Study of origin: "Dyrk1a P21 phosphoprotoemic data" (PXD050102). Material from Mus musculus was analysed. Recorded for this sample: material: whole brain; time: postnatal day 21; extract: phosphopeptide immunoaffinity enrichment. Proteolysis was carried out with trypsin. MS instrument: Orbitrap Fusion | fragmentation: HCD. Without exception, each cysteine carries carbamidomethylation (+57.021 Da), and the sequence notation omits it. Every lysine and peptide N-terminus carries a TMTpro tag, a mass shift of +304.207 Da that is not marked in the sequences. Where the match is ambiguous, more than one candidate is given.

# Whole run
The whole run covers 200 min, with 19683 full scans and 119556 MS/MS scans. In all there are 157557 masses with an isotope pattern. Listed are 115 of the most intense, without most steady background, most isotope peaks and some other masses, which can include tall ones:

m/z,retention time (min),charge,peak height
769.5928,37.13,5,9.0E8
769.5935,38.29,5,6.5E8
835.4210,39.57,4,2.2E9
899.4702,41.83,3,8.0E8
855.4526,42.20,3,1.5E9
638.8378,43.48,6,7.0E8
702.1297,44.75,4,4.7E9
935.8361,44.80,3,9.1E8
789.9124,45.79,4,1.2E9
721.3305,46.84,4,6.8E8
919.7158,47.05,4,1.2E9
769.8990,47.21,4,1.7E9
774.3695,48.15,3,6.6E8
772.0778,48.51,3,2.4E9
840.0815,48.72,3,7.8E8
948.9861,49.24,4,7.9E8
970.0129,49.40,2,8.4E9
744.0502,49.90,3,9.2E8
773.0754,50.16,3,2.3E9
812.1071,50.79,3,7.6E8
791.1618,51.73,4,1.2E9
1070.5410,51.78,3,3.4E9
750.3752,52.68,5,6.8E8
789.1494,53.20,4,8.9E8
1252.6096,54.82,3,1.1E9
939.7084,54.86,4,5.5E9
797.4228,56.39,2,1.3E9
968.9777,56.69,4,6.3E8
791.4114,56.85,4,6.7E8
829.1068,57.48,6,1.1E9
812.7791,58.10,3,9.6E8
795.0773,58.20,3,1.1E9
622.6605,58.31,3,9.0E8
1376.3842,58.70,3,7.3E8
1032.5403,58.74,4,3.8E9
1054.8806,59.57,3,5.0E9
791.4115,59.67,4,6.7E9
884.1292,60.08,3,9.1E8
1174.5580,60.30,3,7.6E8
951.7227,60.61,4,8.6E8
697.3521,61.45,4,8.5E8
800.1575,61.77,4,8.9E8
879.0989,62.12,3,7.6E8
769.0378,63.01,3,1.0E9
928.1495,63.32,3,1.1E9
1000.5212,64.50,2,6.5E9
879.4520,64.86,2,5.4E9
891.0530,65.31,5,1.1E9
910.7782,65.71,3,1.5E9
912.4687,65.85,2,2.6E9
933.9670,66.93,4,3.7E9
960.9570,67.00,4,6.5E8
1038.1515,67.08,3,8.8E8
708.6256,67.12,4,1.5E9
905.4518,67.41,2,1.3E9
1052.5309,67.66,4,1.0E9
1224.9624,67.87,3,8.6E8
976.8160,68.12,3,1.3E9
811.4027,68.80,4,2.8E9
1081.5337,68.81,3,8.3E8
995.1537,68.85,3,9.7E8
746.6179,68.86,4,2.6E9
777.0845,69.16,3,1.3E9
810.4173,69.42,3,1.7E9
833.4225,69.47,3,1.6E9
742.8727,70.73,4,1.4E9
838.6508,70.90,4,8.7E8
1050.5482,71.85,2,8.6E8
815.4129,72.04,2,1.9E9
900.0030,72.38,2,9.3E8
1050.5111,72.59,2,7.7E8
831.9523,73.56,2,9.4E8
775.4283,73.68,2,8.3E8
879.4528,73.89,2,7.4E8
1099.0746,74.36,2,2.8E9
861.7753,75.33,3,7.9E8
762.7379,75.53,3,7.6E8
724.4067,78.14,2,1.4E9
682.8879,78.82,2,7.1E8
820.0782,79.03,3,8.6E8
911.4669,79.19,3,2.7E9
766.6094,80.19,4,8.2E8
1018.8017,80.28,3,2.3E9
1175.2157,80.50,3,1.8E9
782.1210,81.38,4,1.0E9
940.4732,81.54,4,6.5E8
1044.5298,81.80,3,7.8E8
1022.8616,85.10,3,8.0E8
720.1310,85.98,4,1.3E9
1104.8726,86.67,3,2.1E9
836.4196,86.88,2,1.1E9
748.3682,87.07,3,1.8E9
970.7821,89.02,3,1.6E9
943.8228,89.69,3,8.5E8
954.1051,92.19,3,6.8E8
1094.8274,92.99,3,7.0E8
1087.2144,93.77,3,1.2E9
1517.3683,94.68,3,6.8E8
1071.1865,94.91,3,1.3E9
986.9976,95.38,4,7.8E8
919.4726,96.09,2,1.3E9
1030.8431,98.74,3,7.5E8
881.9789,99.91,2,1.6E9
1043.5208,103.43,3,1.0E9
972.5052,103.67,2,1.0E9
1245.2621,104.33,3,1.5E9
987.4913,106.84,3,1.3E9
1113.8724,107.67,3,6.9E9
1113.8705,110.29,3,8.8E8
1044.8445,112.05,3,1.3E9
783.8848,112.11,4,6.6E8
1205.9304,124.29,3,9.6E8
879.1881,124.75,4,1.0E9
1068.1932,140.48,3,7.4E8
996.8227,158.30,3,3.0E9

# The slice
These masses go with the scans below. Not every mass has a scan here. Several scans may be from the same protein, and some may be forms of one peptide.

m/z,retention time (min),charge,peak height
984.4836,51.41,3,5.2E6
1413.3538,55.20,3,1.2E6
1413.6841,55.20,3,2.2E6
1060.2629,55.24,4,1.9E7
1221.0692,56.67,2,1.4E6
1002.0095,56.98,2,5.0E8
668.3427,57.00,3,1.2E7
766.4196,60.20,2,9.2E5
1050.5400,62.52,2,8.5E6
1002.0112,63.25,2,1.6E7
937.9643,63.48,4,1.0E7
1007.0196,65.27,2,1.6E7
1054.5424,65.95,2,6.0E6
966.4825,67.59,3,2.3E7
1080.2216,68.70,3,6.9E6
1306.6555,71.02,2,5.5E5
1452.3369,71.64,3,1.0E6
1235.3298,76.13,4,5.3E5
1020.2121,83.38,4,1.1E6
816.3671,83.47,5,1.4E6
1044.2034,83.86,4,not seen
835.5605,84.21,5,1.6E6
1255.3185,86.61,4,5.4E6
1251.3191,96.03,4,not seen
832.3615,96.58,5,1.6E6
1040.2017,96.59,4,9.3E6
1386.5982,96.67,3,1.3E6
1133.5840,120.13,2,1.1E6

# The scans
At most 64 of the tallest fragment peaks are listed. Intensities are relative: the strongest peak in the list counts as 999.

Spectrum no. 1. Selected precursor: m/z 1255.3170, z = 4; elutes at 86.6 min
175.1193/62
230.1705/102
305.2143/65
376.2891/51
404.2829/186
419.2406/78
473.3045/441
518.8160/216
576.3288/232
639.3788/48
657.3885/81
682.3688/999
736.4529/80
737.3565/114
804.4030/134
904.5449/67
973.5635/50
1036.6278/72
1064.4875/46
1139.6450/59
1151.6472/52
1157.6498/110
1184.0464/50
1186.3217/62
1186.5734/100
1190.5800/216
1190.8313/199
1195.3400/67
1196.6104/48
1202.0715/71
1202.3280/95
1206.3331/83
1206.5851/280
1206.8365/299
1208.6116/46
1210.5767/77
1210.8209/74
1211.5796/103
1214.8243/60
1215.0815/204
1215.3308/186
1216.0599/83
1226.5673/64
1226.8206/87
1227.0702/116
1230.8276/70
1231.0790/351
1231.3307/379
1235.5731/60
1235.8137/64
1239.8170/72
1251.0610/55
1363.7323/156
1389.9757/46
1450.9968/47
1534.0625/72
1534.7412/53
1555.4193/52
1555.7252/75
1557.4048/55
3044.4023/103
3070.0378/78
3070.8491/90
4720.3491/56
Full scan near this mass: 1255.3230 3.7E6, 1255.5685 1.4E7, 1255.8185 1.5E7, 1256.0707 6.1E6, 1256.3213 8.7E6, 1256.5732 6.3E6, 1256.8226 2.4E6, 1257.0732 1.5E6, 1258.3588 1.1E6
What each peak is:
ion	m/z
y1	175.1193
tag ion	305.2143
a1	376.2891
b1	404.2829
y3	419.2406
b2-H3PO4	473.3045
y6++	518.8160
y7++	576.3288
b4-H3PO4	657.3885
y9++	682.3688
b4-H2O	737.3565
y11++	804.4030
y6	1036.6278
y16++	1064.4875
y7	1151.6472
y19-CH4SO++	1184.0464
y19++	1216.0599
precursor-H3PO4++++	1230.8276
precursor-H3PO4++++ 13C	1231.0790
precursor-H3PO4++++ 13C2	1231.3307
precursor-NH3++++	1251.0610
y9	1363.7323
y34+++	1450.9968
Best match: VS[Phospho]PSPSQES[Phospho]LSSSKSDTDM[Oxidation]GVCSGTDEDPDDKNAPFR
Probability: 15%
Alternative assignments: VS[Phospho]PSPSQESLSSSKS[Phospho]DTDM[Oxidation]GVCSGTDEDPDDKNAPFR, 15%; VS[Phospho]PSPSQESLS[Phospho]SSKSDTDM[Oxidation]GVCSGTDEDPDDKNAPFR, 10%; VS[Phospho]PSPSQESLSS[Phospho]SKSDTDM[Oxidation]GVCSGTDEDPDDKNAPFR, 10%
Protein: WD repeat-containing protein 44 (Wdr44, Q6NVE8), if the peptide is right

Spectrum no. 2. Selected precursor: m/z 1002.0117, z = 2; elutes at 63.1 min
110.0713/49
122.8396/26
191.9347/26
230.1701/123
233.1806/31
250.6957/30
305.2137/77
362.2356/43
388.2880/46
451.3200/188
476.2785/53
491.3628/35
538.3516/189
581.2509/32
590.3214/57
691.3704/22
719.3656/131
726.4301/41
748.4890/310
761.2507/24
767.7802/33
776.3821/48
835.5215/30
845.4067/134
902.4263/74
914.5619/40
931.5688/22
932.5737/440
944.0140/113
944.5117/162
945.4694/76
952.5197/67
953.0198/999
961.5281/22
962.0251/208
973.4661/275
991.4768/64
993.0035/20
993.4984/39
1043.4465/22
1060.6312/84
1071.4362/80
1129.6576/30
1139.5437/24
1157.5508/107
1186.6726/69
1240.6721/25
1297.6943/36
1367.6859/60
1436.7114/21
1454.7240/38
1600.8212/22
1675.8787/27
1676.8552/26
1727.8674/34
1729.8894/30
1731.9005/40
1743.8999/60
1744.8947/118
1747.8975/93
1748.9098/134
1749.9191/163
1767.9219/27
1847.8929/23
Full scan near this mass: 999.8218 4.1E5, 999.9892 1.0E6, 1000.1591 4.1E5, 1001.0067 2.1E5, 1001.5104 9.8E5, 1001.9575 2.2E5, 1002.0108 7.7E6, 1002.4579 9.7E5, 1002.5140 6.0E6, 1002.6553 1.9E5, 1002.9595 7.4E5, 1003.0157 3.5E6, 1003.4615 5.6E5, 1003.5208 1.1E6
What each peak is:
ion	m/z
tag ion	305.2137
b1	362.2356
y1	451.3200
b2	476.2785
y2	538.3516
b3	590.3214
a4	691.3704
b4	719.3656
y4	748.4890
b5	776.3821
y5	835.5215
b6-H3PO4	845.4067
b7-H3PO4	902.4263
y6-H2O	914.5619
y6	932.5737
precursor-H3PO4++	953.0198
b8-H3PO4	973.4661
precursor-H2O++	993.0035
precursor-NH3++	993.4984
a8	1043.4465
y8	1060.6312
b8	1071.4362
y9-H3PO4	1129.6576
b10-H3PO4	1157.5508
y10-H3PO4	1186.6726
b12-H3PO4	1367.6859
b13-H3PO4	1454.7240
Best match: GNNEGS[Phospho]GAPSPLSK
Probability: 99%
Protein: Clathrin coat assembly protein AP180 (Snap91, Q61548)

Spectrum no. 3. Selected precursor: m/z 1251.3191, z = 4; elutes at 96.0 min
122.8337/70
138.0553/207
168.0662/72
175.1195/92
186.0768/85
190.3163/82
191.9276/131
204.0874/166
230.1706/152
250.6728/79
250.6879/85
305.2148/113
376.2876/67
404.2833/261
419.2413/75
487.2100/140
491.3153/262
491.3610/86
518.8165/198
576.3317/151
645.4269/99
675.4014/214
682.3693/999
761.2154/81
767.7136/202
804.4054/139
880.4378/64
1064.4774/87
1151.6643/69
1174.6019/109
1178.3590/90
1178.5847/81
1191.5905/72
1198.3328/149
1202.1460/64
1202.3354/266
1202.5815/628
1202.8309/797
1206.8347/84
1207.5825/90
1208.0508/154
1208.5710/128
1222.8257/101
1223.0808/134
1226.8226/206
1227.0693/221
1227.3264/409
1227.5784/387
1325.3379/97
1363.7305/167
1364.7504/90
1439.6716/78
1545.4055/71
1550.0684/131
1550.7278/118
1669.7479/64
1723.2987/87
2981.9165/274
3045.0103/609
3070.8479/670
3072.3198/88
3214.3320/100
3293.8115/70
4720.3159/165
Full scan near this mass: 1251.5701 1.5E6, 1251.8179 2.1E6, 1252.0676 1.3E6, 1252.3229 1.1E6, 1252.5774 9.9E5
What each peak is:
ion	m/z
y1	175.1195
tag ion	305.2148
a1	376.2876
b1	404.2833
y3	419.2413
b2	491.3153
y6++	518.8165
y7++	576.3317
b4	675.4014
y9++	682.3693
y11++	804.4054
y16++	1064.4774
y19++	1208.0508
precursor-H3PO4++++	1226.8226
precursor-H3PO4++++ 13C	1227.0693
precursor-H3PO4++++ 13C2	1227.3264
precursor-H3PO4++++ 13C3	1227.5784
y9	1363.7305
Best match: VSPSPS[Phospho]QES[Phospho]LSSSKSDTDMGVCSGTDEDPDDKNAPFR
Probability: 10%
Alternative assignments: VSPSPS[Phospho]QESLSSSKS[Phospho]DTDMGVCSGTDEDPDDKNAPFR, 10%; VSPSPS[Phospho]QESLSS[Phospho]SKSDTDMGVCSGTDEDPDDKNAPFR, 10%; VSPSPS[Phospho]QESLS[Phospho]SSKSDTDMGVCSGTDEDPDDKNAPFR, 10%
Protein: WD repeat-containing protein 44 (Wdr44, Q6NVE8), if the peptide is right

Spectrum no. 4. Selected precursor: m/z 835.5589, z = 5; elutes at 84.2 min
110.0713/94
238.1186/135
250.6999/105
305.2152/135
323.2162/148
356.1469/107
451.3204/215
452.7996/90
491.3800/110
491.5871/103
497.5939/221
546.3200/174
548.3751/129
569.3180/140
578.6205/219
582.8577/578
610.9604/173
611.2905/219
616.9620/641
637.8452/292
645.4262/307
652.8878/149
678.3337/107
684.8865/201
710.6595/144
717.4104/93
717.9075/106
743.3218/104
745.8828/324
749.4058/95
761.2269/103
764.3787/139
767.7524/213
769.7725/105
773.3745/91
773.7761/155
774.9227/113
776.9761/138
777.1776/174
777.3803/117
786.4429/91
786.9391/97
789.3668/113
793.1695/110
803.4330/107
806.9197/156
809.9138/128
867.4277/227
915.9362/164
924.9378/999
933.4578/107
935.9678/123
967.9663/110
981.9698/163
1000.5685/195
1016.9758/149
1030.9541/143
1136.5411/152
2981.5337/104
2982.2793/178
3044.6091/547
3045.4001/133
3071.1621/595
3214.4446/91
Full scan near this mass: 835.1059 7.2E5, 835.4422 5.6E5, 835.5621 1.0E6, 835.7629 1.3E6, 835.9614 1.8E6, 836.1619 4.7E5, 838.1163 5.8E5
What each peak is:
ion	m/z
imm(H)	110.0713
tag ion	305.2152
y1	451.3204
y5++	452.7996
b10+++	497.5939
b7++	569.3180
b12+++	578.6205
y7++	582.8577
b13+++	616.9620
b8++	637.8452
y9-CH4SO++	652.8878
y9++	684.8865
y10-CH4SO++	717.4104
y10-CH4SO++ 13C	717.9075
b10++	745.8828
y10++	749.4058
y11-CH4SO++	774.9227
y11++	806.9197
b11++	809.9138
b12++	867.4277
b13-H2O++	915.9362
b13++	924.9378
Best match: SVRDEVFHTDQDDPS[Phospho]S[Phospho]S[Phospho]DDEGM[Oxidation]PYTRPVK
Probability: 80%
Protein: WD repeat-containing protein 44 (Wdr44, Q6NVE8), if the peptide is right

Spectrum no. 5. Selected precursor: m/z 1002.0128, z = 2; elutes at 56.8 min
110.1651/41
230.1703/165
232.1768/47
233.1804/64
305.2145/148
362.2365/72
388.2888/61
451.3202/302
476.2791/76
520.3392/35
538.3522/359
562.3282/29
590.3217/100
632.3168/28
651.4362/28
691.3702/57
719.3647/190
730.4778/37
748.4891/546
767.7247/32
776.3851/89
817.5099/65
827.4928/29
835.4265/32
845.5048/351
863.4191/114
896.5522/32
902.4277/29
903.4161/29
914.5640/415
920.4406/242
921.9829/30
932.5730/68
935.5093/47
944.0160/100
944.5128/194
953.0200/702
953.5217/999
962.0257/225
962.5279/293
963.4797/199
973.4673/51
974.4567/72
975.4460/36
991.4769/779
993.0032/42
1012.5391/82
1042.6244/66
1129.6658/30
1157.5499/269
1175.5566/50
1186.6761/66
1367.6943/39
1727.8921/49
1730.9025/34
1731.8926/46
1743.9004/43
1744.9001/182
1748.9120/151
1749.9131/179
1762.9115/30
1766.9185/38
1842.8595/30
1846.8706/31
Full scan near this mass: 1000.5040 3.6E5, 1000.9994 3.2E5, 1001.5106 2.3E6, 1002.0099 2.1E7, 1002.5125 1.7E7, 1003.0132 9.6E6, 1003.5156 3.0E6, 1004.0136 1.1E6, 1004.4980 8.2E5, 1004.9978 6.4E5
Same precursor as scan 2, but 6 min earlier. A modification may sit on another residue here, which would move the fragments between the two sites. Shared peaks include that scan's b1, b2, b3, b4, b5, y1, y2 and y4.
What each peak is:
ion	m/z
tag ion	305.2145
b1	362.2365
y1	451.3202
b2	476.2791
y2-H2O	520.3392
y2	538.3522
a3	562.3282
b3	590.3217
y3	651.4362
a4	691.3702
b4	719.3647
y4-H2O	730.4778
y4	748.4891
b5	776.3851
y5-H3PO4	817.5099
a6	835.4265
b6	863.4191
b7-H2O	902.4277
b7-NH3	903.4161
y6-H3PO4	914.5640
b7	920.4406
precursor-H3PO4++	953.0200
precursor-H3PO4++ 13C	953.5217
a8	963.4797
b8-H2O	973.4673
b8-NH3	974.4567
b8	991.4769
precursor-H2O++	993.0032
y6	1012.5391
y8-H3PO4	1042.6244
b10-H3PO4	1157.5499
y10-H3PO4	1186.6761
b12-H3PO4	1367.6943
Best match: GNNEGSGAPS[Phospho]PLSK
Probability: 99%
Protein: Clathrin coat assembly protein AP180 (Snap91, Q61548)

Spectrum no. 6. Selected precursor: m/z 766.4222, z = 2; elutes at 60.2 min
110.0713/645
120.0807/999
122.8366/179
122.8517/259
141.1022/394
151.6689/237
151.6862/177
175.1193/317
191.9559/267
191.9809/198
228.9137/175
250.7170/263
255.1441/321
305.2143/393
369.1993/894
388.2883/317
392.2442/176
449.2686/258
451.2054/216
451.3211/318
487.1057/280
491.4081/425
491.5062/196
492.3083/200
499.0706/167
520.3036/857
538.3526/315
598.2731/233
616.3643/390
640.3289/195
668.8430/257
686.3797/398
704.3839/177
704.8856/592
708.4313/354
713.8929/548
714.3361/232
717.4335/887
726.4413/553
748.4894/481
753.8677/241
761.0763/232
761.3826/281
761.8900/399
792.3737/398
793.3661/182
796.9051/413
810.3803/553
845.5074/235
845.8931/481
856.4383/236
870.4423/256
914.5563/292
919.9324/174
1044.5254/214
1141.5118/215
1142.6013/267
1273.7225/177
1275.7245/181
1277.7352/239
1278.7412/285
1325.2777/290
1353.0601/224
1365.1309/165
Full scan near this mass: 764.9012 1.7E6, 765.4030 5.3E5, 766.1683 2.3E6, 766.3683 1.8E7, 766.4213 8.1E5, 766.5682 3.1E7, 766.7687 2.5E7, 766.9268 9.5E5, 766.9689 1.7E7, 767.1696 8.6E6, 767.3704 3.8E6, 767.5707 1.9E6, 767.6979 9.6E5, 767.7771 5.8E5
Compared with scan 2, this peptide measures about 471.18 Da lighter. Recurring here: scan 2's y1, y2 and y4.
What each peak is:
ion	m/z
tag ion	305.2143
b1	392.2442
b2	449.2686
y1	451.3211
a3	492.3083
b3	520.3036
y2	538.3526
b5-H3PO4	686.3797
precursor-H3PO4++	717.4335
y4	748.4894
y6-H3PO4	914.5563
Best match: SGAPS[Phospho]PLSK
Probability: 80%
Protein: Clathrin coat assembly protein AP180 (Snap91, Q61548), if the peptide is right

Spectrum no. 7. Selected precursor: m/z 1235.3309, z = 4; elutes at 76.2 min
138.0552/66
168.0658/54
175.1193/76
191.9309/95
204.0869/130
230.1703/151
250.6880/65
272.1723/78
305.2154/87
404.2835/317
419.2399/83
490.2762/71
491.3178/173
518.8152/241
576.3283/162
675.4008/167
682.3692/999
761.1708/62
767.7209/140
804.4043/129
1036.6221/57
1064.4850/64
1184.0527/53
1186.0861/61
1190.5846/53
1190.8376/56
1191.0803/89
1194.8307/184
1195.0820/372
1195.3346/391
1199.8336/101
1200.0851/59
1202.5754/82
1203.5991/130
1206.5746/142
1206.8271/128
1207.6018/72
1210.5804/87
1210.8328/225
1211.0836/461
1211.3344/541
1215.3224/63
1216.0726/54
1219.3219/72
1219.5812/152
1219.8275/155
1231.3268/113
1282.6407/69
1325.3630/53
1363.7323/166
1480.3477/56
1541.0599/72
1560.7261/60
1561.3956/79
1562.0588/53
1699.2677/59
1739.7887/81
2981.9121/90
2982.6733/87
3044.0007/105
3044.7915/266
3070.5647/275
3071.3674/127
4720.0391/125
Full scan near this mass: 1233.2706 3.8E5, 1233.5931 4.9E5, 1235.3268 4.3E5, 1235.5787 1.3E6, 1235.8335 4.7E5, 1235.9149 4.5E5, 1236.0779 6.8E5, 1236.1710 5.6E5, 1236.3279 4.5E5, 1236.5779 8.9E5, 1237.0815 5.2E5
What each peak is:
ion	m/z
y1	175.1193
tag ion	305.2154
b1	404.2835
y3	419.2399
y4	490.2762
b2	491.3178
y6++	518.8152
y7++	576.3283
b4	675.4008
y9++	682.3692
y11++	804.4043
y6	1036.6221
y16++	1064.4850
precursor-H3PO4++++	1210.8328
precursor-H3PO4++++ 13C	1211.0836
precursor-H3PO4++++ 13C2	1211.3344
precursor-CH4SO++++	1219.3219
precursor-CH4SO++++ 13C	1219.5812
precursor-CH4SO++++ 13C2	1219.8275
y9	1363.7323
Best match: VSPSPSQESLS[Phospho]SSKSDTDM[Oxidation]GVCSGTDEDPDDKNAPFR
Probability: 20%
Alternative assignments: VSPSPSQESLSSSKS[Phospho]DTDM[Oxidation]GVCSGTDEDPDDKNAPFR, 15%; VSPSPSQESLSS[Phospho]SKSDTDM[Oxidation]GVCSGTDEDPDDKNAPFR, 15%; VSPSPSQESLSSS[Phospho]KSDTDM[Oxidation]GVCSGTDEDPDDKNAPFR, 15%
Protein: WD repeat-containing protein 44 (Wdr44, Q6NVE8), if the peptide is right

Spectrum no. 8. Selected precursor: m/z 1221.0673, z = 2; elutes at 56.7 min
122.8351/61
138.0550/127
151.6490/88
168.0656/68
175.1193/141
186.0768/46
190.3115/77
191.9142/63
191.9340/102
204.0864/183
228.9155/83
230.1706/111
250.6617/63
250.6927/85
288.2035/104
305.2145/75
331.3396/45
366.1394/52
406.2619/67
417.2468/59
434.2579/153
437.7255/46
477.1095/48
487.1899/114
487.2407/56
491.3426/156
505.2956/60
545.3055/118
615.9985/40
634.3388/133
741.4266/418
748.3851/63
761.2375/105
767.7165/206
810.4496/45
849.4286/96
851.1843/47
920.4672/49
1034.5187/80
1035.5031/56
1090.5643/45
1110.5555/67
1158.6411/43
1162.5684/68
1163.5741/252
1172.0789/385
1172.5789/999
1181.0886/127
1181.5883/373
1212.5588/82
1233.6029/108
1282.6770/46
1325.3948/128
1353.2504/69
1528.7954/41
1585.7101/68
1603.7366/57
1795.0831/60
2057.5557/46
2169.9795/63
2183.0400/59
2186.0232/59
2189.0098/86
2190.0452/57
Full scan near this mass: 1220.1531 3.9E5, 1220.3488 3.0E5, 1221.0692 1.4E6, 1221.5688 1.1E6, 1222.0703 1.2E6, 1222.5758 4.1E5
What each peak is:
ion	m/z
y1	175.1193
y2	288.2035
tag ion	305.2145
a1	406.2619
y3	417.2468
b1	434.2579
b2	505.2956
y4	545.3055
b3	634.3388
y6	741.4266
b4	748.3851
y7-H3PO4	810.4496
b5	849.4286
b6	920.4672
b7	1034.5187
y10-H3PO4	1110.5555
b8	1162.5684
precursor-H3PO4++	1172.0789
precursor-H3PO4++ 13C	1172.5789
y11-H3PO4	1181.5883
precursor-NH3++	1212.5588
b9	1233.6029
Best match: EAENTANQAGNES[Phospho]PVQELR
Probability: 99%
Protein: WD repeat-containing protein 44 (Wdr44, Q6NVE8)

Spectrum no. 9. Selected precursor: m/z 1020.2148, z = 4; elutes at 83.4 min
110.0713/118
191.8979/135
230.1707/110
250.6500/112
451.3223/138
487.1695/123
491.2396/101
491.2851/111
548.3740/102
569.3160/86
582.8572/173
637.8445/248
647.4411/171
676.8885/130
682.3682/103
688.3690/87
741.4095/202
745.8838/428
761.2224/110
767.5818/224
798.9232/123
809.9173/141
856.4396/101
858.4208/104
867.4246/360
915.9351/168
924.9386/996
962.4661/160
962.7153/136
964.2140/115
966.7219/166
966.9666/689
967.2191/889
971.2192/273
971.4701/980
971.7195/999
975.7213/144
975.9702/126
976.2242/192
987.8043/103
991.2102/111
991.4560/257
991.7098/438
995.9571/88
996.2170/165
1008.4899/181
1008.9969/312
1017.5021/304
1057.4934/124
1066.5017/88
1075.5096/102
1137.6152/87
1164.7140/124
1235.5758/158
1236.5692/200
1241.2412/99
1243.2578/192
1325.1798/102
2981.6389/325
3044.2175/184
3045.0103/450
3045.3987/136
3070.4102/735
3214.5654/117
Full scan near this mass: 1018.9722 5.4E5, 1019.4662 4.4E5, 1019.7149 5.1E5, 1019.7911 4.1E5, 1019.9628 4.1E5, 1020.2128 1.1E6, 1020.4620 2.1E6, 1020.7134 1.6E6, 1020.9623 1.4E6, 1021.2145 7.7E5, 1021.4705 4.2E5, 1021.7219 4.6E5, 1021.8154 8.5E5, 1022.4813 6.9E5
What each peak is:
ion	m/z
imm(H)	110.0713
y1	451.3223
b7++	569.3160
y7++	582.8572
b8++	637.8445
y3	647.4411
y9++	676.8885
b9++	688.3690
y10++	741.4095
b10++	745.8838
y11++	798.9232
b11++	809.9173
y12++	856.4396
b12-H2O++	858.4208
b12++	867.4246
b13-H2O++	915.9351
b13++	924.9386
b7	1137.6152
y7	1164.7140
Best match: SVRDEVFHTDQDDPSS[Phospho]S[Phospho]DDEGMPYTRPVK
Probability: 35%
Alternative assignments: SVRDEVFHTDQDDPS[Phospho]SS[Phospho]DDEGMPYTRPVK, 35%; SVRDEVFHTDQDDPS[Phospho]S[Phospho]SDDEGMPYTRPVK, 25%
Protein: WD repeat-containing protein 44 (Wdr44, Q6NVE8)

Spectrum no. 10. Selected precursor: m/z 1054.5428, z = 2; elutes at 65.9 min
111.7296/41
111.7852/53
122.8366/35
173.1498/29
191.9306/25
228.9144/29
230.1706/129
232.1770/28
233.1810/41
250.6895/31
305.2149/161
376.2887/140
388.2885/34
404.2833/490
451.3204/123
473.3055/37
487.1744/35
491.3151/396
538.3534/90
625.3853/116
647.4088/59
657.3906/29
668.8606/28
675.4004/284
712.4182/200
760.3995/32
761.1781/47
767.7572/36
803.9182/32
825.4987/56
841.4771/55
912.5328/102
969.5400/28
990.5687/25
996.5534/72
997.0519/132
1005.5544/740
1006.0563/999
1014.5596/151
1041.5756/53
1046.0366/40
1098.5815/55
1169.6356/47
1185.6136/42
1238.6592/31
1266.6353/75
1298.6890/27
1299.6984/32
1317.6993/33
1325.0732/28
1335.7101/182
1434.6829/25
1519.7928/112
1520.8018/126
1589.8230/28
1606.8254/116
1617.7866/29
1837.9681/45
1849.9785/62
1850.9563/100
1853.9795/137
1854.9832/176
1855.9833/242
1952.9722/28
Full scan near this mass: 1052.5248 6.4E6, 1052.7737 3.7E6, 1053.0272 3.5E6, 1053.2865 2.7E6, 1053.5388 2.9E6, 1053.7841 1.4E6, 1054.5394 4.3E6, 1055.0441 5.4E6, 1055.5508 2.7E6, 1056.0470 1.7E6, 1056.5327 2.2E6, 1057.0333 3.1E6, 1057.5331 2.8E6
What each peak is:
ion	m/z
tag ion	305.2149
a1	376.2887
b1	404.2833
y1	451.3204
b2-H2O	473.3055
b2	491.3151
y2	538.3534
y3	625.3853
a4	647.4088
b4-H2O	657.3906
b4	675.4004
y4	712.4182
y12-H3PO4++	760.3995
y13-H3PO4++	803.9182
y5	825.4987
b6-H3PO4	841.4771
y6	912.5328
b7-H3PO4	969.5400
precursor-H3PO4++	1005.5544
precursor-H3PO4++ 13C	1006.0563
y7	1041.5756
precursor-NH3++	1046.0366
b8-H3PO4	1098.5815
y8	1169.6356
b9-H3PO4	1185.6136
y9-H3PO4	1238.6592
b10-H3PO4	1298.6890
b10-H3PO4 13C	1299.6984
y10-H3PO4	1335.7101
y12-H3PO4	1519.7928
y12-H3PO4 13C	1520.8018
y13-H3PO4	1606.8254
Best match: VSPSPS[Phospho]QESLSSSK
Probability: 99%
Protein: WD repeat-containing protein 44 (Wdr44, Q6NVE8)

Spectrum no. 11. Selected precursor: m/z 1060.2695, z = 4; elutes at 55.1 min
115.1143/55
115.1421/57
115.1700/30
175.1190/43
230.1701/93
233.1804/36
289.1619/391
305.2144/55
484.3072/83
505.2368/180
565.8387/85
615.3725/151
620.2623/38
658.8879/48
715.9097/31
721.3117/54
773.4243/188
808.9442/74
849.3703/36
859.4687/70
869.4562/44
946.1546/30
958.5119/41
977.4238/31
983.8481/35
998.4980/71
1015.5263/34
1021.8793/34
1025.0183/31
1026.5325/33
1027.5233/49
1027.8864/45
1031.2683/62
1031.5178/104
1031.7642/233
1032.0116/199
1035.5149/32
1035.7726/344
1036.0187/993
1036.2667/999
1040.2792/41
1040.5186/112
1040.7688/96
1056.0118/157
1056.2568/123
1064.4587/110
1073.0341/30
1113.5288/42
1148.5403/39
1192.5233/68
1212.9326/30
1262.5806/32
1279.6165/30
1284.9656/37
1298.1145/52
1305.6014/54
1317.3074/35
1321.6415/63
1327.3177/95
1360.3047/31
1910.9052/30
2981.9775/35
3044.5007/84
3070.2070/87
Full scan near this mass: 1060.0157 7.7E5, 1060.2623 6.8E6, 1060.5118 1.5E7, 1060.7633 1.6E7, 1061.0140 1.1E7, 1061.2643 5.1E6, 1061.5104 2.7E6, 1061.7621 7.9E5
What each peak is:
ion	m/z
y1	175.1190
y3	289.1619
tag ion	305.2144
b3++	484.3072
y5	505.2368
b4++	565.8387
b5++	615.3725
y6	620.2623
b6++	658.8879
b7++	715.9097
y7	721.3117
b8++	773.4243
b9++	808.9442
y8	849.3703
b10++	859.4687
y13++	869.4562
y9	977.4238
y15++	998.4980
b13-H3PO4++	1015.5263
precursor-H3PO4++++	1035.7726
precursor-H3PO4++++ 13C	1036.0187
precursor-H3PO4++++ 13C2	1036.2667
y16++	1056.0118
y10	1064.4587
b14-H3PO4++	1073.0341
y17++	1113.5288
y11	1192.5233
y20-H3PO4++	1262.5806
y21-H3PO4++	1298.1145
y12	1305.6014
Best match: TKEYVSNDATQS[Phospho]DDEEKLQSQQTDTDGGR
Probability: 95%
Protein: WD repeat-containing protein 44 (Wdr44, Q6NVE8)

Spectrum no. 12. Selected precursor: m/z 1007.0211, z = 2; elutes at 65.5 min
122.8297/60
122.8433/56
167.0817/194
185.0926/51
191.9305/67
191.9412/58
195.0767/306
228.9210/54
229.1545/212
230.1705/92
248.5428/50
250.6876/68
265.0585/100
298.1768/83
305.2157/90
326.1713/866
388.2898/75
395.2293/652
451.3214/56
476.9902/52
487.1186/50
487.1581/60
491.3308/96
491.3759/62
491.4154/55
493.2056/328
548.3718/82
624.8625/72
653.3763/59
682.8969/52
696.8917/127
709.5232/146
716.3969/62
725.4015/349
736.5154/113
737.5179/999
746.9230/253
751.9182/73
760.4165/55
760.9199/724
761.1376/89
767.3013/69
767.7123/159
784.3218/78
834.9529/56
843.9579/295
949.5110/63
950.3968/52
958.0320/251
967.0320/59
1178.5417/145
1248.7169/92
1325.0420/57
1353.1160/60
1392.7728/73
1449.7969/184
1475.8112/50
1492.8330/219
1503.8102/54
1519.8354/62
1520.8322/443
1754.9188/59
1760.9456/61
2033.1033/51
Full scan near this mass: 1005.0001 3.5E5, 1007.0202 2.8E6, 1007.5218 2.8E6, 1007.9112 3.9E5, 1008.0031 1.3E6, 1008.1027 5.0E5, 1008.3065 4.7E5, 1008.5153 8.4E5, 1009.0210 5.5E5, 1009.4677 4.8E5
What each peak is:
ion	m/z
y2	229.1545
int PS[Phospho]	265.0585
y3-H3PO4	298.1768
tag ion	305.2157
y4-H3PO4	395.2293
y4	493.2056
b7++	653.3763
b8++	696.8917
a1	709.5232
b9-H2O++	716.3969
b9++	725.4015
b1	737.5179
b10-H2O++	751.9182
b10++	760.9199
b12-H3PO4++	843.9579
precursor-H3PO4++	958.0320
y13-H3PO4	1178.5417
b6	1248.7169
b8	1392.7728
b9	1449.7969
a10	1492.8330
b10-NH3	1503.8102
b10	1520.8322
Best match: KPGNNEGSGAPS[Phospho]PL
Probability: 99%
Protein: Clathrin coat assembly protein AP180 (Snap91, Q61548)

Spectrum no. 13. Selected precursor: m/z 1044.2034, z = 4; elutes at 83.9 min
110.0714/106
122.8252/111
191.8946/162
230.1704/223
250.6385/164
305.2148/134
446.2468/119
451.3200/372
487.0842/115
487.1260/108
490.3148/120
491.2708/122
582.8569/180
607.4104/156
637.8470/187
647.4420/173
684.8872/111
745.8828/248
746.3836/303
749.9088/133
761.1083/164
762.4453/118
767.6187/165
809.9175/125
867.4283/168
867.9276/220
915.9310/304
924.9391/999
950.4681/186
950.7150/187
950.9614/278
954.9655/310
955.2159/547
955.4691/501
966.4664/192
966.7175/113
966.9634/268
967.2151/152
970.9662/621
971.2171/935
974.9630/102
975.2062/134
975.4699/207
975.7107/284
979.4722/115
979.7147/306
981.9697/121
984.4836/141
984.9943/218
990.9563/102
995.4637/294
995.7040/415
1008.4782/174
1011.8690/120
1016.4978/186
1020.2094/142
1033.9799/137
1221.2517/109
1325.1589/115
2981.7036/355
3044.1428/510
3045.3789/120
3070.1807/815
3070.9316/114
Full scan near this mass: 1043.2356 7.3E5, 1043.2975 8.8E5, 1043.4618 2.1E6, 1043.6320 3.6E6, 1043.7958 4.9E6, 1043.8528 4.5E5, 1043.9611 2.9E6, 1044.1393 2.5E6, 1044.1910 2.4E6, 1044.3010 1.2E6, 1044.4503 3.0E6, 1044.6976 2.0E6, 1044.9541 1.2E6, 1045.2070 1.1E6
What each peak is:
ion	m/z
imm(H)	110.0714
tag ion	305.2148
b5++	446.2468
y1	451.3200
y7++	582.8569
b8++	637.8470
y3	647.4420
y9++	684.8872
b10++	745.8828
b10++ 13C	746.3836
b4	762.4453
b11++	809.9175
b12++	867.4283
b12++ 13C	867.9276
b13-H2O++	915.9310
b13++	924.9391
Best match: SVRDEVFHTDQDDPS[Phospho]S[Phospho]S[Phospho]DDEGM[Oxidation]PYTRPVK
Probability: 80%
Protein: WD repeat-containing protein 44 (Wdr44, Q6NVE8), if the peptide is right

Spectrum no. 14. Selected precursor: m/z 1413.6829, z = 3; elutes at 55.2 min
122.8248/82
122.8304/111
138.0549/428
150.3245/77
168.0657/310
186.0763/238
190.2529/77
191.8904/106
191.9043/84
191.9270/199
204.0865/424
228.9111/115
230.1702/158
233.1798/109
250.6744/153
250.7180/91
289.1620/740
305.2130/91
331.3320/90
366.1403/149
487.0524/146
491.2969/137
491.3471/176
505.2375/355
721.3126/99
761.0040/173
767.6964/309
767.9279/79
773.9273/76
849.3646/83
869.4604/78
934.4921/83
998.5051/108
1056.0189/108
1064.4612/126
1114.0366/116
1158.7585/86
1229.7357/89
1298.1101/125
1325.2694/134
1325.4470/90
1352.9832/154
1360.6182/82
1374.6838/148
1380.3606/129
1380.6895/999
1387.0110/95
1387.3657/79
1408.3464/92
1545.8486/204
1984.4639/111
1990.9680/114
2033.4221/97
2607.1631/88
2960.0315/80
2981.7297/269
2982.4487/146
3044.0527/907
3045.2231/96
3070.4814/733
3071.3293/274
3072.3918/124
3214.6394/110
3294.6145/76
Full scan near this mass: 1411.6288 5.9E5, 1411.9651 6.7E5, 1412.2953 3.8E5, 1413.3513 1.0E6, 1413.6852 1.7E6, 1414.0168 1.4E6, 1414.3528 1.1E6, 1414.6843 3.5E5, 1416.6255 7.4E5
What each peak is:
ion	m/z
y3	289.1620
tag ion	305.2130
y5	505.2375
y7	721.3126
y8	849.3646
y13++	869.4604
y15++	998.5051
y16++	1056.0189
y10	1064.4612
b5	1229.7357
y21-H3PO4++	1298.1101
precursor-H3PO4+++	1380.6895
b8	1545.8486
Best match: TKEYVSNDAT[Phospho]QSDDEEKLQSQQTDTDGGR picked at isotope +1
Probability: 45%
Alternative assignments: TKEYVSNDATQS[Phospho]DDEEKLQSQQTDTDGGR picked at isotope +1, 45%
Protein: WD repeat-containing protein 44 (Wdr44, Q6NVE8)

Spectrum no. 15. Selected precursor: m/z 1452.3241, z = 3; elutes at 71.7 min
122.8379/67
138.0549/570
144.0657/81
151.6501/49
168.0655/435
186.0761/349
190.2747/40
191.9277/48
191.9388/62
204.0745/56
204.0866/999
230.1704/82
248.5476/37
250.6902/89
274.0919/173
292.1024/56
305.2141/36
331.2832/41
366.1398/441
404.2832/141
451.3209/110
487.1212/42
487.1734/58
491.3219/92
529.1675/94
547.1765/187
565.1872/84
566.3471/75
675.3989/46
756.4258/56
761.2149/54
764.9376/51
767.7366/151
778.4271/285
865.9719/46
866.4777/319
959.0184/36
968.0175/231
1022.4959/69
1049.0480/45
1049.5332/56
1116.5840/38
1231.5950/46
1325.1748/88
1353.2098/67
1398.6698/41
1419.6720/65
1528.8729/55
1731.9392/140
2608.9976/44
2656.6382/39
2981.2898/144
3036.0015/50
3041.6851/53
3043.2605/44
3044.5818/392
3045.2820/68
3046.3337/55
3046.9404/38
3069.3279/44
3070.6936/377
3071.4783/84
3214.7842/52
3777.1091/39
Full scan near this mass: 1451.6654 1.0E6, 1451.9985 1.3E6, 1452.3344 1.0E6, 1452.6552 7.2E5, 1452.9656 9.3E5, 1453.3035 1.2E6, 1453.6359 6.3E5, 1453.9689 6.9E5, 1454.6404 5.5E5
What each peak is:
ion	m/z
tag ion	305.2141
b1	404.2832
y1	451.3209
y2	566.3471
b4	675.3989
y4	778.4271
y6	1022.4959
b8	1116.5840
Best match: VSPSPSQESLSSSKSDTDM[Oxidation]GVCS[Phospho]GTDEDPDDK picked at isotope +2
Probability: 15%
Alternative assignments: VSPSPSQES[Phospho]LSSSKSDTDM[Oxidation]GVCSGTDEDPDDK picked at isotope +2, 15%; VSPSPSQESLSSSKS[Phospho]DTDM[Oxidation]GVCSGTDEDPDDK picked at isotope +2, 10%; VSPSPSQESLSSSKSDTDM[Oxidation]GVCSGT[Phospho]DEDPDDK picked at isotope +2, 10%
Protein: WD repeat-containing protein 44 (Wdr44, Q6NVE8), if the peptide is right

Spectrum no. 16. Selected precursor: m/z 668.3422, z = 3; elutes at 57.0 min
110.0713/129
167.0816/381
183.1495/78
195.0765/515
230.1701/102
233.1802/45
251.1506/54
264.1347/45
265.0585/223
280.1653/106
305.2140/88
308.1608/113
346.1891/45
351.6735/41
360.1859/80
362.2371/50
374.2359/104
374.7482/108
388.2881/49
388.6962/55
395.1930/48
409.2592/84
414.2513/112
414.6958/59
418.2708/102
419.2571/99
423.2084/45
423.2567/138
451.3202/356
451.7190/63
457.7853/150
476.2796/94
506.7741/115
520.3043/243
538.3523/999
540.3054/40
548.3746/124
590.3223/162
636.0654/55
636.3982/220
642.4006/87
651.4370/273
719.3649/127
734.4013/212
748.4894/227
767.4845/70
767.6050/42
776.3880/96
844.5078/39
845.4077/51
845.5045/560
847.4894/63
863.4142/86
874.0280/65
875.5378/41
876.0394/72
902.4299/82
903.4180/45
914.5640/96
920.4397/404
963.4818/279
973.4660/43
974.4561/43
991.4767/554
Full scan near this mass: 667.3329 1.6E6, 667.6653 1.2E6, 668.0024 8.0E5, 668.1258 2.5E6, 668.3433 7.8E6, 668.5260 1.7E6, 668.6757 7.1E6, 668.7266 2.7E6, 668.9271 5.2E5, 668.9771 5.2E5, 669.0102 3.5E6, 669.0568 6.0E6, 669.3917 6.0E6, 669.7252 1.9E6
The same neutral mass as scan 2, at another charge, but 6 min earlier. A modification may sit on another residue here, which would move the fragments between the two sites. The peaks in common include scan 2's b1, b2, b3, b4, b5, y1, y2 and y4.
What each peak is:
ion	m/z
int PS[Phospho]	265.0585
tag ion	305.2140
b1	362.2371
y4++	374.7482
y5-H3PO4++	409.2592
y1	451.3202
y6-H3PO4++	457.7853
b2	476.2796
y6++	506.7741
y2	538.3523
b3	590.3223
y3	651.4370
b4	719.3649
y4	748.4894
b5	776.3880
b6-H2O	845.4077
b6	863.4142
b7-H2O	902.4299
b7-NH3	903.4180
y6-H3PO4	914.5640
b7	920.4397
a8	963.4818
b8-H2O	973.4660
b8-NH3	974.4561
b8	991.4767
Best match: GNNEGSGAPS[Phospho]PLSK
Probability: 99%
Protein: Clathrin coat assembly protein AP180 (Snap91, Q61548)

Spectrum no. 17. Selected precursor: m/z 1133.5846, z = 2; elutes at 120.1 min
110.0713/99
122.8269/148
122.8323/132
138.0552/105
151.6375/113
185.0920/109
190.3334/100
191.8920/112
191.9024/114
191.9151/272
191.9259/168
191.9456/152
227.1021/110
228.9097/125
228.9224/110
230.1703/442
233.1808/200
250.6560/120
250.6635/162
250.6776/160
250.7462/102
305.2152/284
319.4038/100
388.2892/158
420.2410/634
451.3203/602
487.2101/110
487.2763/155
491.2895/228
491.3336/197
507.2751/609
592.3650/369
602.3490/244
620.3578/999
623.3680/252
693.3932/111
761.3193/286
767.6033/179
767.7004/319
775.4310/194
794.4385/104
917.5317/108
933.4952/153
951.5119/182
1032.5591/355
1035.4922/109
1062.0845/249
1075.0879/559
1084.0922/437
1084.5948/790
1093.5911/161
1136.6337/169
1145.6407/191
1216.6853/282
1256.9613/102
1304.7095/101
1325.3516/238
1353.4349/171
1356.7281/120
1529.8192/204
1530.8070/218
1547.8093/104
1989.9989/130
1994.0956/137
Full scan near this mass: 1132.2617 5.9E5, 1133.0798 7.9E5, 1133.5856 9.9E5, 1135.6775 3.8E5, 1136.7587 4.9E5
What each peak is:
ion	m/z
tag ion	305.2152
b1	420.2410
y1	451.3203
b2	507.2751
a3	592.3650
b3-H2O	602.3490
b3	620.3578
y3	623.3680
b6	917.5317
y7-H3PO4	951.5119
b7	1032.5591
precursor-H3PO4++	1084.0922
precursor-H3PO4++ 13C	1084.5948
b8	1145.6407
b9	1216.6853
b11-H2O	1356.7281
y13-H3PO4	1547.8093
Best match: DSLPSLDLASATS[Phospho]GDK picked at isotope +1
Probability: 65%
Alternative assignments: DSLPSLDLAS[Phospho]ATSGDK picked at isotope +1, 20%; DSLPSLDLASAT[Phospho]SGDK picked at isotope +1, 10%
Protein: WD repeat-containing protein 44 (Wdr44, Q6NVE8)

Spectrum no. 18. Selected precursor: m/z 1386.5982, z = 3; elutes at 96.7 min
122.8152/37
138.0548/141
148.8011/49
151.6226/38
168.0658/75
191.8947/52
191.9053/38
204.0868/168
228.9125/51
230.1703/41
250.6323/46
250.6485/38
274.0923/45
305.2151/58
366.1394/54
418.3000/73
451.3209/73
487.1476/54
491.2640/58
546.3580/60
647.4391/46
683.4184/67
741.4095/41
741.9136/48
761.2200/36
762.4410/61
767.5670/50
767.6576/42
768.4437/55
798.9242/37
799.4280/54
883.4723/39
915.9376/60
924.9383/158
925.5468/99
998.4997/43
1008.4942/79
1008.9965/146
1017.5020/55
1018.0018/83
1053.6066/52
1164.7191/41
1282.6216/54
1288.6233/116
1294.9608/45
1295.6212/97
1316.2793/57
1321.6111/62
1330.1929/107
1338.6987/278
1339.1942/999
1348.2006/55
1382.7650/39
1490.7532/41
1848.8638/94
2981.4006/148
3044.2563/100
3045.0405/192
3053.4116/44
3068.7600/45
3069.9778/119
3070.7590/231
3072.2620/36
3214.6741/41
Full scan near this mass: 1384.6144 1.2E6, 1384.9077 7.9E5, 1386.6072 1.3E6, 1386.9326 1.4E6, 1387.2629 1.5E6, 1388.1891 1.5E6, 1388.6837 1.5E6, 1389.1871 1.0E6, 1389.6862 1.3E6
What each peak is:
ion	m/z
tag ion	305.2151
y1	451.3209
y3	647.4391
y10++	741.4095
y10++ 13C	741.9136
b4	762.4410
y11++	798.9242
y11++ 13C	799.4280
b13-H2O++	915.9376
b13++	924.9383
y7	1164.7191
b10	1490.7532
b13	1848.8638
Best match: SVRDEVFHTDQDDPS[Phospho]S[Phospho]S[Phospho]DDEGMPYTRPVK
Probability: 85%
Protein: WD repeat-containing protein 44 (Wdr44, Q6NVE8)

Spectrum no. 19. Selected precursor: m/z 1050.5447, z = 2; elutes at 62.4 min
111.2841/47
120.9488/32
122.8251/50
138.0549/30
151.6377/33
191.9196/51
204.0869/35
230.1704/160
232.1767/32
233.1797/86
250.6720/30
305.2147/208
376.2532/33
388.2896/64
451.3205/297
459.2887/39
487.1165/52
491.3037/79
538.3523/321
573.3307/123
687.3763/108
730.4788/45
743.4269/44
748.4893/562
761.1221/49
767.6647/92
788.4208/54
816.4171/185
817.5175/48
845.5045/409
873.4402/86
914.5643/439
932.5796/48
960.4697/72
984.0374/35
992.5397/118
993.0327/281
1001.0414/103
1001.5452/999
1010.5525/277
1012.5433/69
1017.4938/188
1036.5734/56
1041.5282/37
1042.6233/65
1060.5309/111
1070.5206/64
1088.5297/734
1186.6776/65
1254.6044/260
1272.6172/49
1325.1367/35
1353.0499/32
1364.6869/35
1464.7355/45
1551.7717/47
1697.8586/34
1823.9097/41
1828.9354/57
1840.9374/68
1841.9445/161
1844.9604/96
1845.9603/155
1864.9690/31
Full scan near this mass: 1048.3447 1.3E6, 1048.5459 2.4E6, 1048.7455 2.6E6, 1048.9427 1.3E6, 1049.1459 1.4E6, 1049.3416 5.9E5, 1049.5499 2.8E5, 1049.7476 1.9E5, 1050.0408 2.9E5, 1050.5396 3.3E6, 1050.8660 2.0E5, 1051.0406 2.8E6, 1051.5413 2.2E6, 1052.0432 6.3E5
Against scan 5, the neutral mass is about 97.06 Da heavier. The peaks in common include that scan's y1, y2, y4 and y6. Shifted by that mass: scan 5's b1 to 459.2887 (b2 here), b2 to 573.3307 (b3 here), b3 to 687.3763 (b4 here), b4 to 816.4171 (b5 here), b5 to 873.4402 (b6 here).
What each peak is:
ion	m/z
tag ion	305.2147
y1	451.3205
b2	459.2887
y2	538.3523
b3	573.3307
b4	687.3763
y4-H2O	730.4788
y4	748.4893
a5	788.4208
b5	816.4171
y5-H3PO4	817.5175
b6	873.4402
y6-H3PO4	914.5643
b7	960.4697
precursor-H3PO4++	1001.5452
y6	1012.5433
b8	1017.4938
precursor-H2O++	1041.5282
y8-H3PO4	1042.6233
a9	1060.5309
b9-H2O	1070.5206
b9	1088.5297
y10-H3PO4	1186.6776
b11-H3PO4	1254.6044
b13-H3PO4	1464.7355
b14-H3PO4	1551.7717
Best match: PGNNEGSGAPS[Phospho]PLSK
Probability: 99%
Protein: Clathrin coat assembly protein AP180 (Snap91, Q61548)

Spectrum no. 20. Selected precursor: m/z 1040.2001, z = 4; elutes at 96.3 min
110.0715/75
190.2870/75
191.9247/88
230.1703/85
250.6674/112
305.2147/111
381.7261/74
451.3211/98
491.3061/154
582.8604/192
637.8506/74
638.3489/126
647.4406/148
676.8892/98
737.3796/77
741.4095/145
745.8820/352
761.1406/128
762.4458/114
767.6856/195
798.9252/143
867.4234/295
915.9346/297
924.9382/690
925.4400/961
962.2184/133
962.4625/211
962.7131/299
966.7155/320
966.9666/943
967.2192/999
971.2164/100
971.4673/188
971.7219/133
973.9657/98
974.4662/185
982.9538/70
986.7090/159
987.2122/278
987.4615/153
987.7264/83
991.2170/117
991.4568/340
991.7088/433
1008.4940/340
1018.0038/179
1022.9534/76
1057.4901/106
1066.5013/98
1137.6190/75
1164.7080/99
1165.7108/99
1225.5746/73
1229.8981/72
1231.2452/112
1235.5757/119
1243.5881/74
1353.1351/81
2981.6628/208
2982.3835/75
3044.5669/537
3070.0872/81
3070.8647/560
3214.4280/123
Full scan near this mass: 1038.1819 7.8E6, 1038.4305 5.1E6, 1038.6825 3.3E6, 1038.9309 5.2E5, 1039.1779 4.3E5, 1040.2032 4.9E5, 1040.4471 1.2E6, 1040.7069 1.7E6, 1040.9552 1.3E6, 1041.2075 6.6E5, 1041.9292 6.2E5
The same neutral mass as scan 18, in a different charge state and at about the same time. Shared peaks include that scan's b4, b13++, y1, y3, y7, y10++ and y11++.
What each peak is:
ion	m/z
imm(H)	110.0715
tag ion	305.2147
b4++	381.7261
y1	451.3211
y7++	582.8604
b8++	637.8506
y3	647.4406
y9++	676.8892
y10++	741.4095
b10++	745.8820
b4	762.4458
y11++	798.9252
b12++	867.4234
b13-H2O++	915.9346
b13++	924.9382
b13++ 13C	925.4400
b7	1137.6190
y7	1164.7080
y7 13C	1165.7108
Best match: SVRDEVFHTDQDDPS[Phospho]S[Phospho]S[Phospho]DDEGMPYTRPVK
Probability: 85%
Protein: WD repeat-containing protein 44 (Wdr44, Q6NVE8)

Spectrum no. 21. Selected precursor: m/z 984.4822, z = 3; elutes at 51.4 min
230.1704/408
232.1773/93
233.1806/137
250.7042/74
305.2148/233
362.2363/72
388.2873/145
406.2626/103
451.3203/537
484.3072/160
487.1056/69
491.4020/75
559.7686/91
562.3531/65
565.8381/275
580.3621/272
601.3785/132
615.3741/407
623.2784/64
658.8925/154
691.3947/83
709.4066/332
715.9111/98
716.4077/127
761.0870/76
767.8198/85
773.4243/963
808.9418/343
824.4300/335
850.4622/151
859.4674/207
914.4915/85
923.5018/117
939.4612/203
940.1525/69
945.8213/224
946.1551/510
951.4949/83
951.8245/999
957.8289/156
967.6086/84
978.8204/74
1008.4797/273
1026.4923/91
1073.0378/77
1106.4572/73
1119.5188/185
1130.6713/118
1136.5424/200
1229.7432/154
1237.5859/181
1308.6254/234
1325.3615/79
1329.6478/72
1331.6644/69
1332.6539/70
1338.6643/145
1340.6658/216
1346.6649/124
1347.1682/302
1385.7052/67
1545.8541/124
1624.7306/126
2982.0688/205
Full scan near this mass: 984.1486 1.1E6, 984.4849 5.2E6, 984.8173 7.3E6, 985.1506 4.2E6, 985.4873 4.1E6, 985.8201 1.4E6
Compared with scan 11, this peptide measures about 1286.62 Da lighter. Shared peaks include that scan's b3++, b4++, b5++, b6++, b7++, b8++, b9++ and b10++.
What each peak is:
ion	m/z
tag ion	305.2148
b1	406.2626
y1	451.3203
b3++	484.3072
y2-H2O	562.3531
b4++	565.8381
y2	580.3621
b5++	615.3741
b6++	658.8925
y3-H2O	691.3947
y3	709.4066
b7++	715.9111
b7++ 13C	716.4077
b8++	773.4243
b9++	808.9418
y4	824.4300
b10-H2O++	850.4622
b10++	859.4674
b11-H2O++	914.4915
b11++	923.5018
y5	939.4612
precursor-H3PO4+++	951.8245
b3	967.6086
y6-H3PO4	1008.4797
b14-H3PO4++	1073.0378
y6	1106.4572
b4	1130.6713
y7-H3PO4	1136.5424
b5	1229.7432
y8-H3PO4	1237.5859
y9-H3PO4	1308.6254
b8	1545.8541
y12-H3PO4	1624.7306
Best match: TKEYVSNDATQS[Phospho]DDEEK
Probability: 85%
Alternative assignments: TKEYVSNDAT[Phospho]QSDDEEK, 15%
Protein: WD repeat-containing protein 44 (Wdr44, Q6NVE8)

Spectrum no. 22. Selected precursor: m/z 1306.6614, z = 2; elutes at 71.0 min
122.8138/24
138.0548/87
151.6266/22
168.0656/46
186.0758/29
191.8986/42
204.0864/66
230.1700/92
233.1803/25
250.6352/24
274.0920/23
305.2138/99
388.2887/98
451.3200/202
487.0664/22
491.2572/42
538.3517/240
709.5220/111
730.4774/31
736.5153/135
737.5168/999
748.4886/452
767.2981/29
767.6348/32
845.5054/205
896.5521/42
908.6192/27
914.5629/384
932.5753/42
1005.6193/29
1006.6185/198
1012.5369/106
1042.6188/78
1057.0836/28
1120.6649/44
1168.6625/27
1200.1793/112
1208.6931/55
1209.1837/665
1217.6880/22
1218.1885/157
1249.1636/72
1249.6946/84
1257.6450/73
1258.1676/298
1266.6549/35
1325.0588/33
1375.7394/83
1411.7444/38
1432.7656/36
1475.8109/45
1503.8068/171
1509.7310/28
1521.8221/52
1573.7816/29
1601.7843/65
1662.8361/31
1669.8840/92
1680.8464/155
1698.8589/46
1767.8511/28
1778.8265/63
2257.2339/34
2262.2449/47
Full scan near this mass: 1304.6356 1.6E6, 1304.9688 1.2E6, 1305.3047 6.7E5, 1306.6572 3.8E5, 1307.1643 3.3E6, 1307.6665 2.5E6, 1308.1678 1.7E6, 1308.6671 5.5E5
Against scan 19, the neutral mass is about 512.23 Da heavier. The peaks in common include scan 19's y1, y2, y4 and y6.
What each peak is:
ion	m/z
tag ion	305.2138
y1	451.3200
y2	538.3517
a1	709.5220
y4-H2O	730.4774
b1	737.5168
y4	748.4886
y6-H3PO4	914.5629
y6	1012.5369
y8-H3PO4	1042.6188
y12-H3PO4	1509.7310
Best match: KPGNNEGS[Phospho]GAPS[Phospho]PLSK
Probability: 99%
Protein: Clathrin coat assembly protein AP180 (Snap91, Q61548)

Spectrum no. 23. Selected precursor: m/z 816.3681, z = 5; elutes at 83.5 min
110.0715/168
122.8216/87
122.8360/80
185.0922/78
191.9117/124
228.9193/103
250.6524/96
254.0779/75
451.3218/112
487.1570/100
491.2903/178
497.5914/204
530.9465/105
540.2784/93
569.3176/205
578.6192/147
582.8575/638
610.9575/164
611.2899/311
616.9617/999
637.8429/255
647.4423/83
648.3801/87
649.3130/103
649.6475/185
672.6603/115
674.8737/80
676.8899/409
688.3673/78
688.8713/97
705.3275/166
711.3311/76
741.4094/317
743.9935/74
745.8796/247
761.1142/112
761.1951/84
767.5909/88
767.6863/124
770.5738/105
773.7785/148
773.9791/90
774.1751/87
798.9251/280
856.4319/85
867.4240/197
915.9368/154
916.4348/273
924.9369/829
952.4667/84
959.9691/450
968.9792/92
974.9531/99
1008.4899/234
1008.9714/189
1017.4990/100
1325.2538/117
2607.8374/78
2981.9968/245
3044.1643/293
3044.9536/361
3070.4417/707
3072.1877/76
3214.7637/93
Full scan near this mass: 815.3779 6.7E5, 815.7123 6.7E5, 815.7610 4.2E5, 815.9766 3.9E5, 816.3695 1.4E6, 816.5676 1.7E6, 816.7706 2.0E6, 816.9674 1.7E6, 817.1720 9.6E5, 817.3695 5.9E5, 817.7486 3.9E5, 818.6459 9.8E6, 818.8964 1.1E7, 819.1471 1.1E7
What each peak is:
ion	m/z
imm(H)	110.0715
int PS	185.0922
y1	451.3218
b10+++	497.5914
b11+++	540.2784
b7++	569.3176
b12+++	578.6192
y7++	582.8575
b13+++	616.9617
b8++	637.8429
y3	647.4423
y8++	648.3801
b14+++	649.3130
b14+++ 13C	649.6475
y9++	676.8899
b9++	688.3673
b9++ 13C	688.8713
y10++	741.4094
y16+++	743.9935
b10++	745.8796
y11++	798.9251
y12++	856.4319
b12++	867.4240
b13-H2O++	915.9368
b13-NH3++	916.4348
b13++	924.9369
Best match: SVRDEVFHTDQDDPSS[Phospho]S[Phospho]DDEGMPYTRPVK
Probability: 35%
Alternative assignments: SVRDEVFHTDQDDPS[Phospho]SS[Phospho]DDEGMPYTRPVK, 35%; SVRDEVFHTDQDDPS[Phospho]S[Phospho]SDDEGMPYTRPVK, 25%
Protein: WD repeat-containing protein 44 (Wdr44, Q6NVE8)

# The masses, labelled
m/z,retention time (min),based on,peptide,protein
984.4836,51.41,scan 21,TKEYVSNDATQS[Phospho]DDEEK (site uncertain),Wdr44
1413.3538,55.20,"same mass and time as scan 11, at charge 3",TKEYVSNDATQS[Phospho]DDEEKLQSQQTDTDGGR,Wdr44
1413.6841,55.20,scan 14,TKEYVSNDAT[Phospho]QSDDEEKLQSQQTDTDGGR picked at isotope +1 (site uncertain),Wdr44
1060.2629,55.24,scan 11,TKEYVSNDATQS[Phospho]DDEEKLQSQQTDTDGGR,Wdr44
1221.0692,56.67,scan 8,EAENTANQAGNES[Phospho]PVQELR,Wdr44
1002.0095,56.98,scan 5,GNNEGSGAPS[Phospho]PLSK,Snap91
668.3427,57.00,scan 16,GNNEGSGAPS[Phospho]PLSK,Snap91
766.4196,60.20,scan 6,SGAPS[Phospho]PLSK (uncertain),"Snap91, if the peptide is right"
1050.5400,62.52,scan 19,PGNNEGSGAPS[Phospho]PLSK,Snap91
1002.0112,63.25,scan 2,GNNEGS[Phospho]GAPSPLSK,Snap91
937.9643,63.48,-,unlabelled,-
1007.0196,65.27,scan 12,KPGNNEGSGAPS[Phospho]PL,Snap91
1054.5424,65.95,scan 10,VSPSPS[Phospho]QESLSSSK,Wdr44
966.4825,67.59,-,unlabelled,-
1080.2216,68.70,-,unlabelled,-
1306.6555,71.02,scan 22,KPGNNEGS[Phospho]GAPS[Phospho]PLSK,Snap91
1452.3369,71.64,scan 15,VSPSPSQESLSSSKSDTDM[Oxidation]GVCS[Phospho]GTDEDPDDK picked at isotope +2 (only a guess),"Wdr44, if the peptide is right"
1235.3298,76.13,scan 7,VSPSPSQESLS[Phospho]SSKSDTDM[Oxidation]GVCSGTDEDPDDKNAPFR (only a guess),"Wdr44, if the peptide is right"
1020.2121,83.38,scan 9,SVRDEVFHTDQDDPSS[Phospho]S[Phospho]DDEGMPYTRPVK (site uncertain),Wdr44
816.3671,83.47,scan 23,SVRDEVFHTDQDDPSS[Phospho]S[Phospho]DDEGMPYTRPVK (site uncertain),Wdr44
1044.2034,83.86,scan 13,SVRDEVFHTDQDDPS[Phospho]S[Phospho]S[Phospho]DDEGM[Oxidation]PYTRPVK (uncertain),"Wdr44, if the peptide is right"
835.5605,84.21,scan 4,SVRDEVFHTDQDDPS[Phospho]S[Phospho]S[Phospho]DDEGM[Oxidation]PYTRPVK (uncertain),"Wdr44, if the peptide is right"
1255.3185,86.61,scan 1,VS[Phospho]PSPSQES[Phospho]LSSSKSDTDM[Oxidation]GVCSGTDEDPDDKNAPFR (only a guess),"Wdr44, if the peptide is right"
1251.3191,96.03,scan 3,VSPSPS[Phospho]QES[Phospho]LSSSKSDTDMGVCSGTDEDPDDKNAPFR (only a guess),"Wdr44, if the peptide is right"
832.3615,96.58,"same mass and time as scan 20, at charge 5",SVRDEVFHTDQDDPS[Phospho]S[Phospho]S[Phospho]DDEGMPYTRPVK,Wdr44
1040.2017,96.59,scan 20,SVRDEVFHTDQDDPS[Phospho]S[Phospho]S[Phospho]DDEGMPYTRPVK,Wdr44
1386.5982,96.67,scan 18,SVRDEVFHTDQDDPS[Phospho]S[Phospho]S[Phospho]DDEGMPYTRPVK,Wdr44
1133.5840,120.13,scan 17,DSLPSLDLASATS[Phospho]GDK picked at isotope +1 (site uncertain),Wdr44

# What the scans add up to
- Scans 2, 5, 12, 16, 19 and 22: 4 peptides of Clathrin coat assembly protein AP180 (Snap91, Q61548). These scans cover residues 289-304 of its 901 residues. Scan 6 may belong here too.
- Scans 8, 9, 10, 11, 14, 17, 18, 20, 21 and 23: 6 peptides of WD repeat-containing protein 44 (Wdr44, Q6NVE8). These scans cover residues 38-56, 301-316, 394-422, 458-486 and 562-575 of its 915 residues. Scans 1, 3, 4, 7, 13 and 15 may belong here too.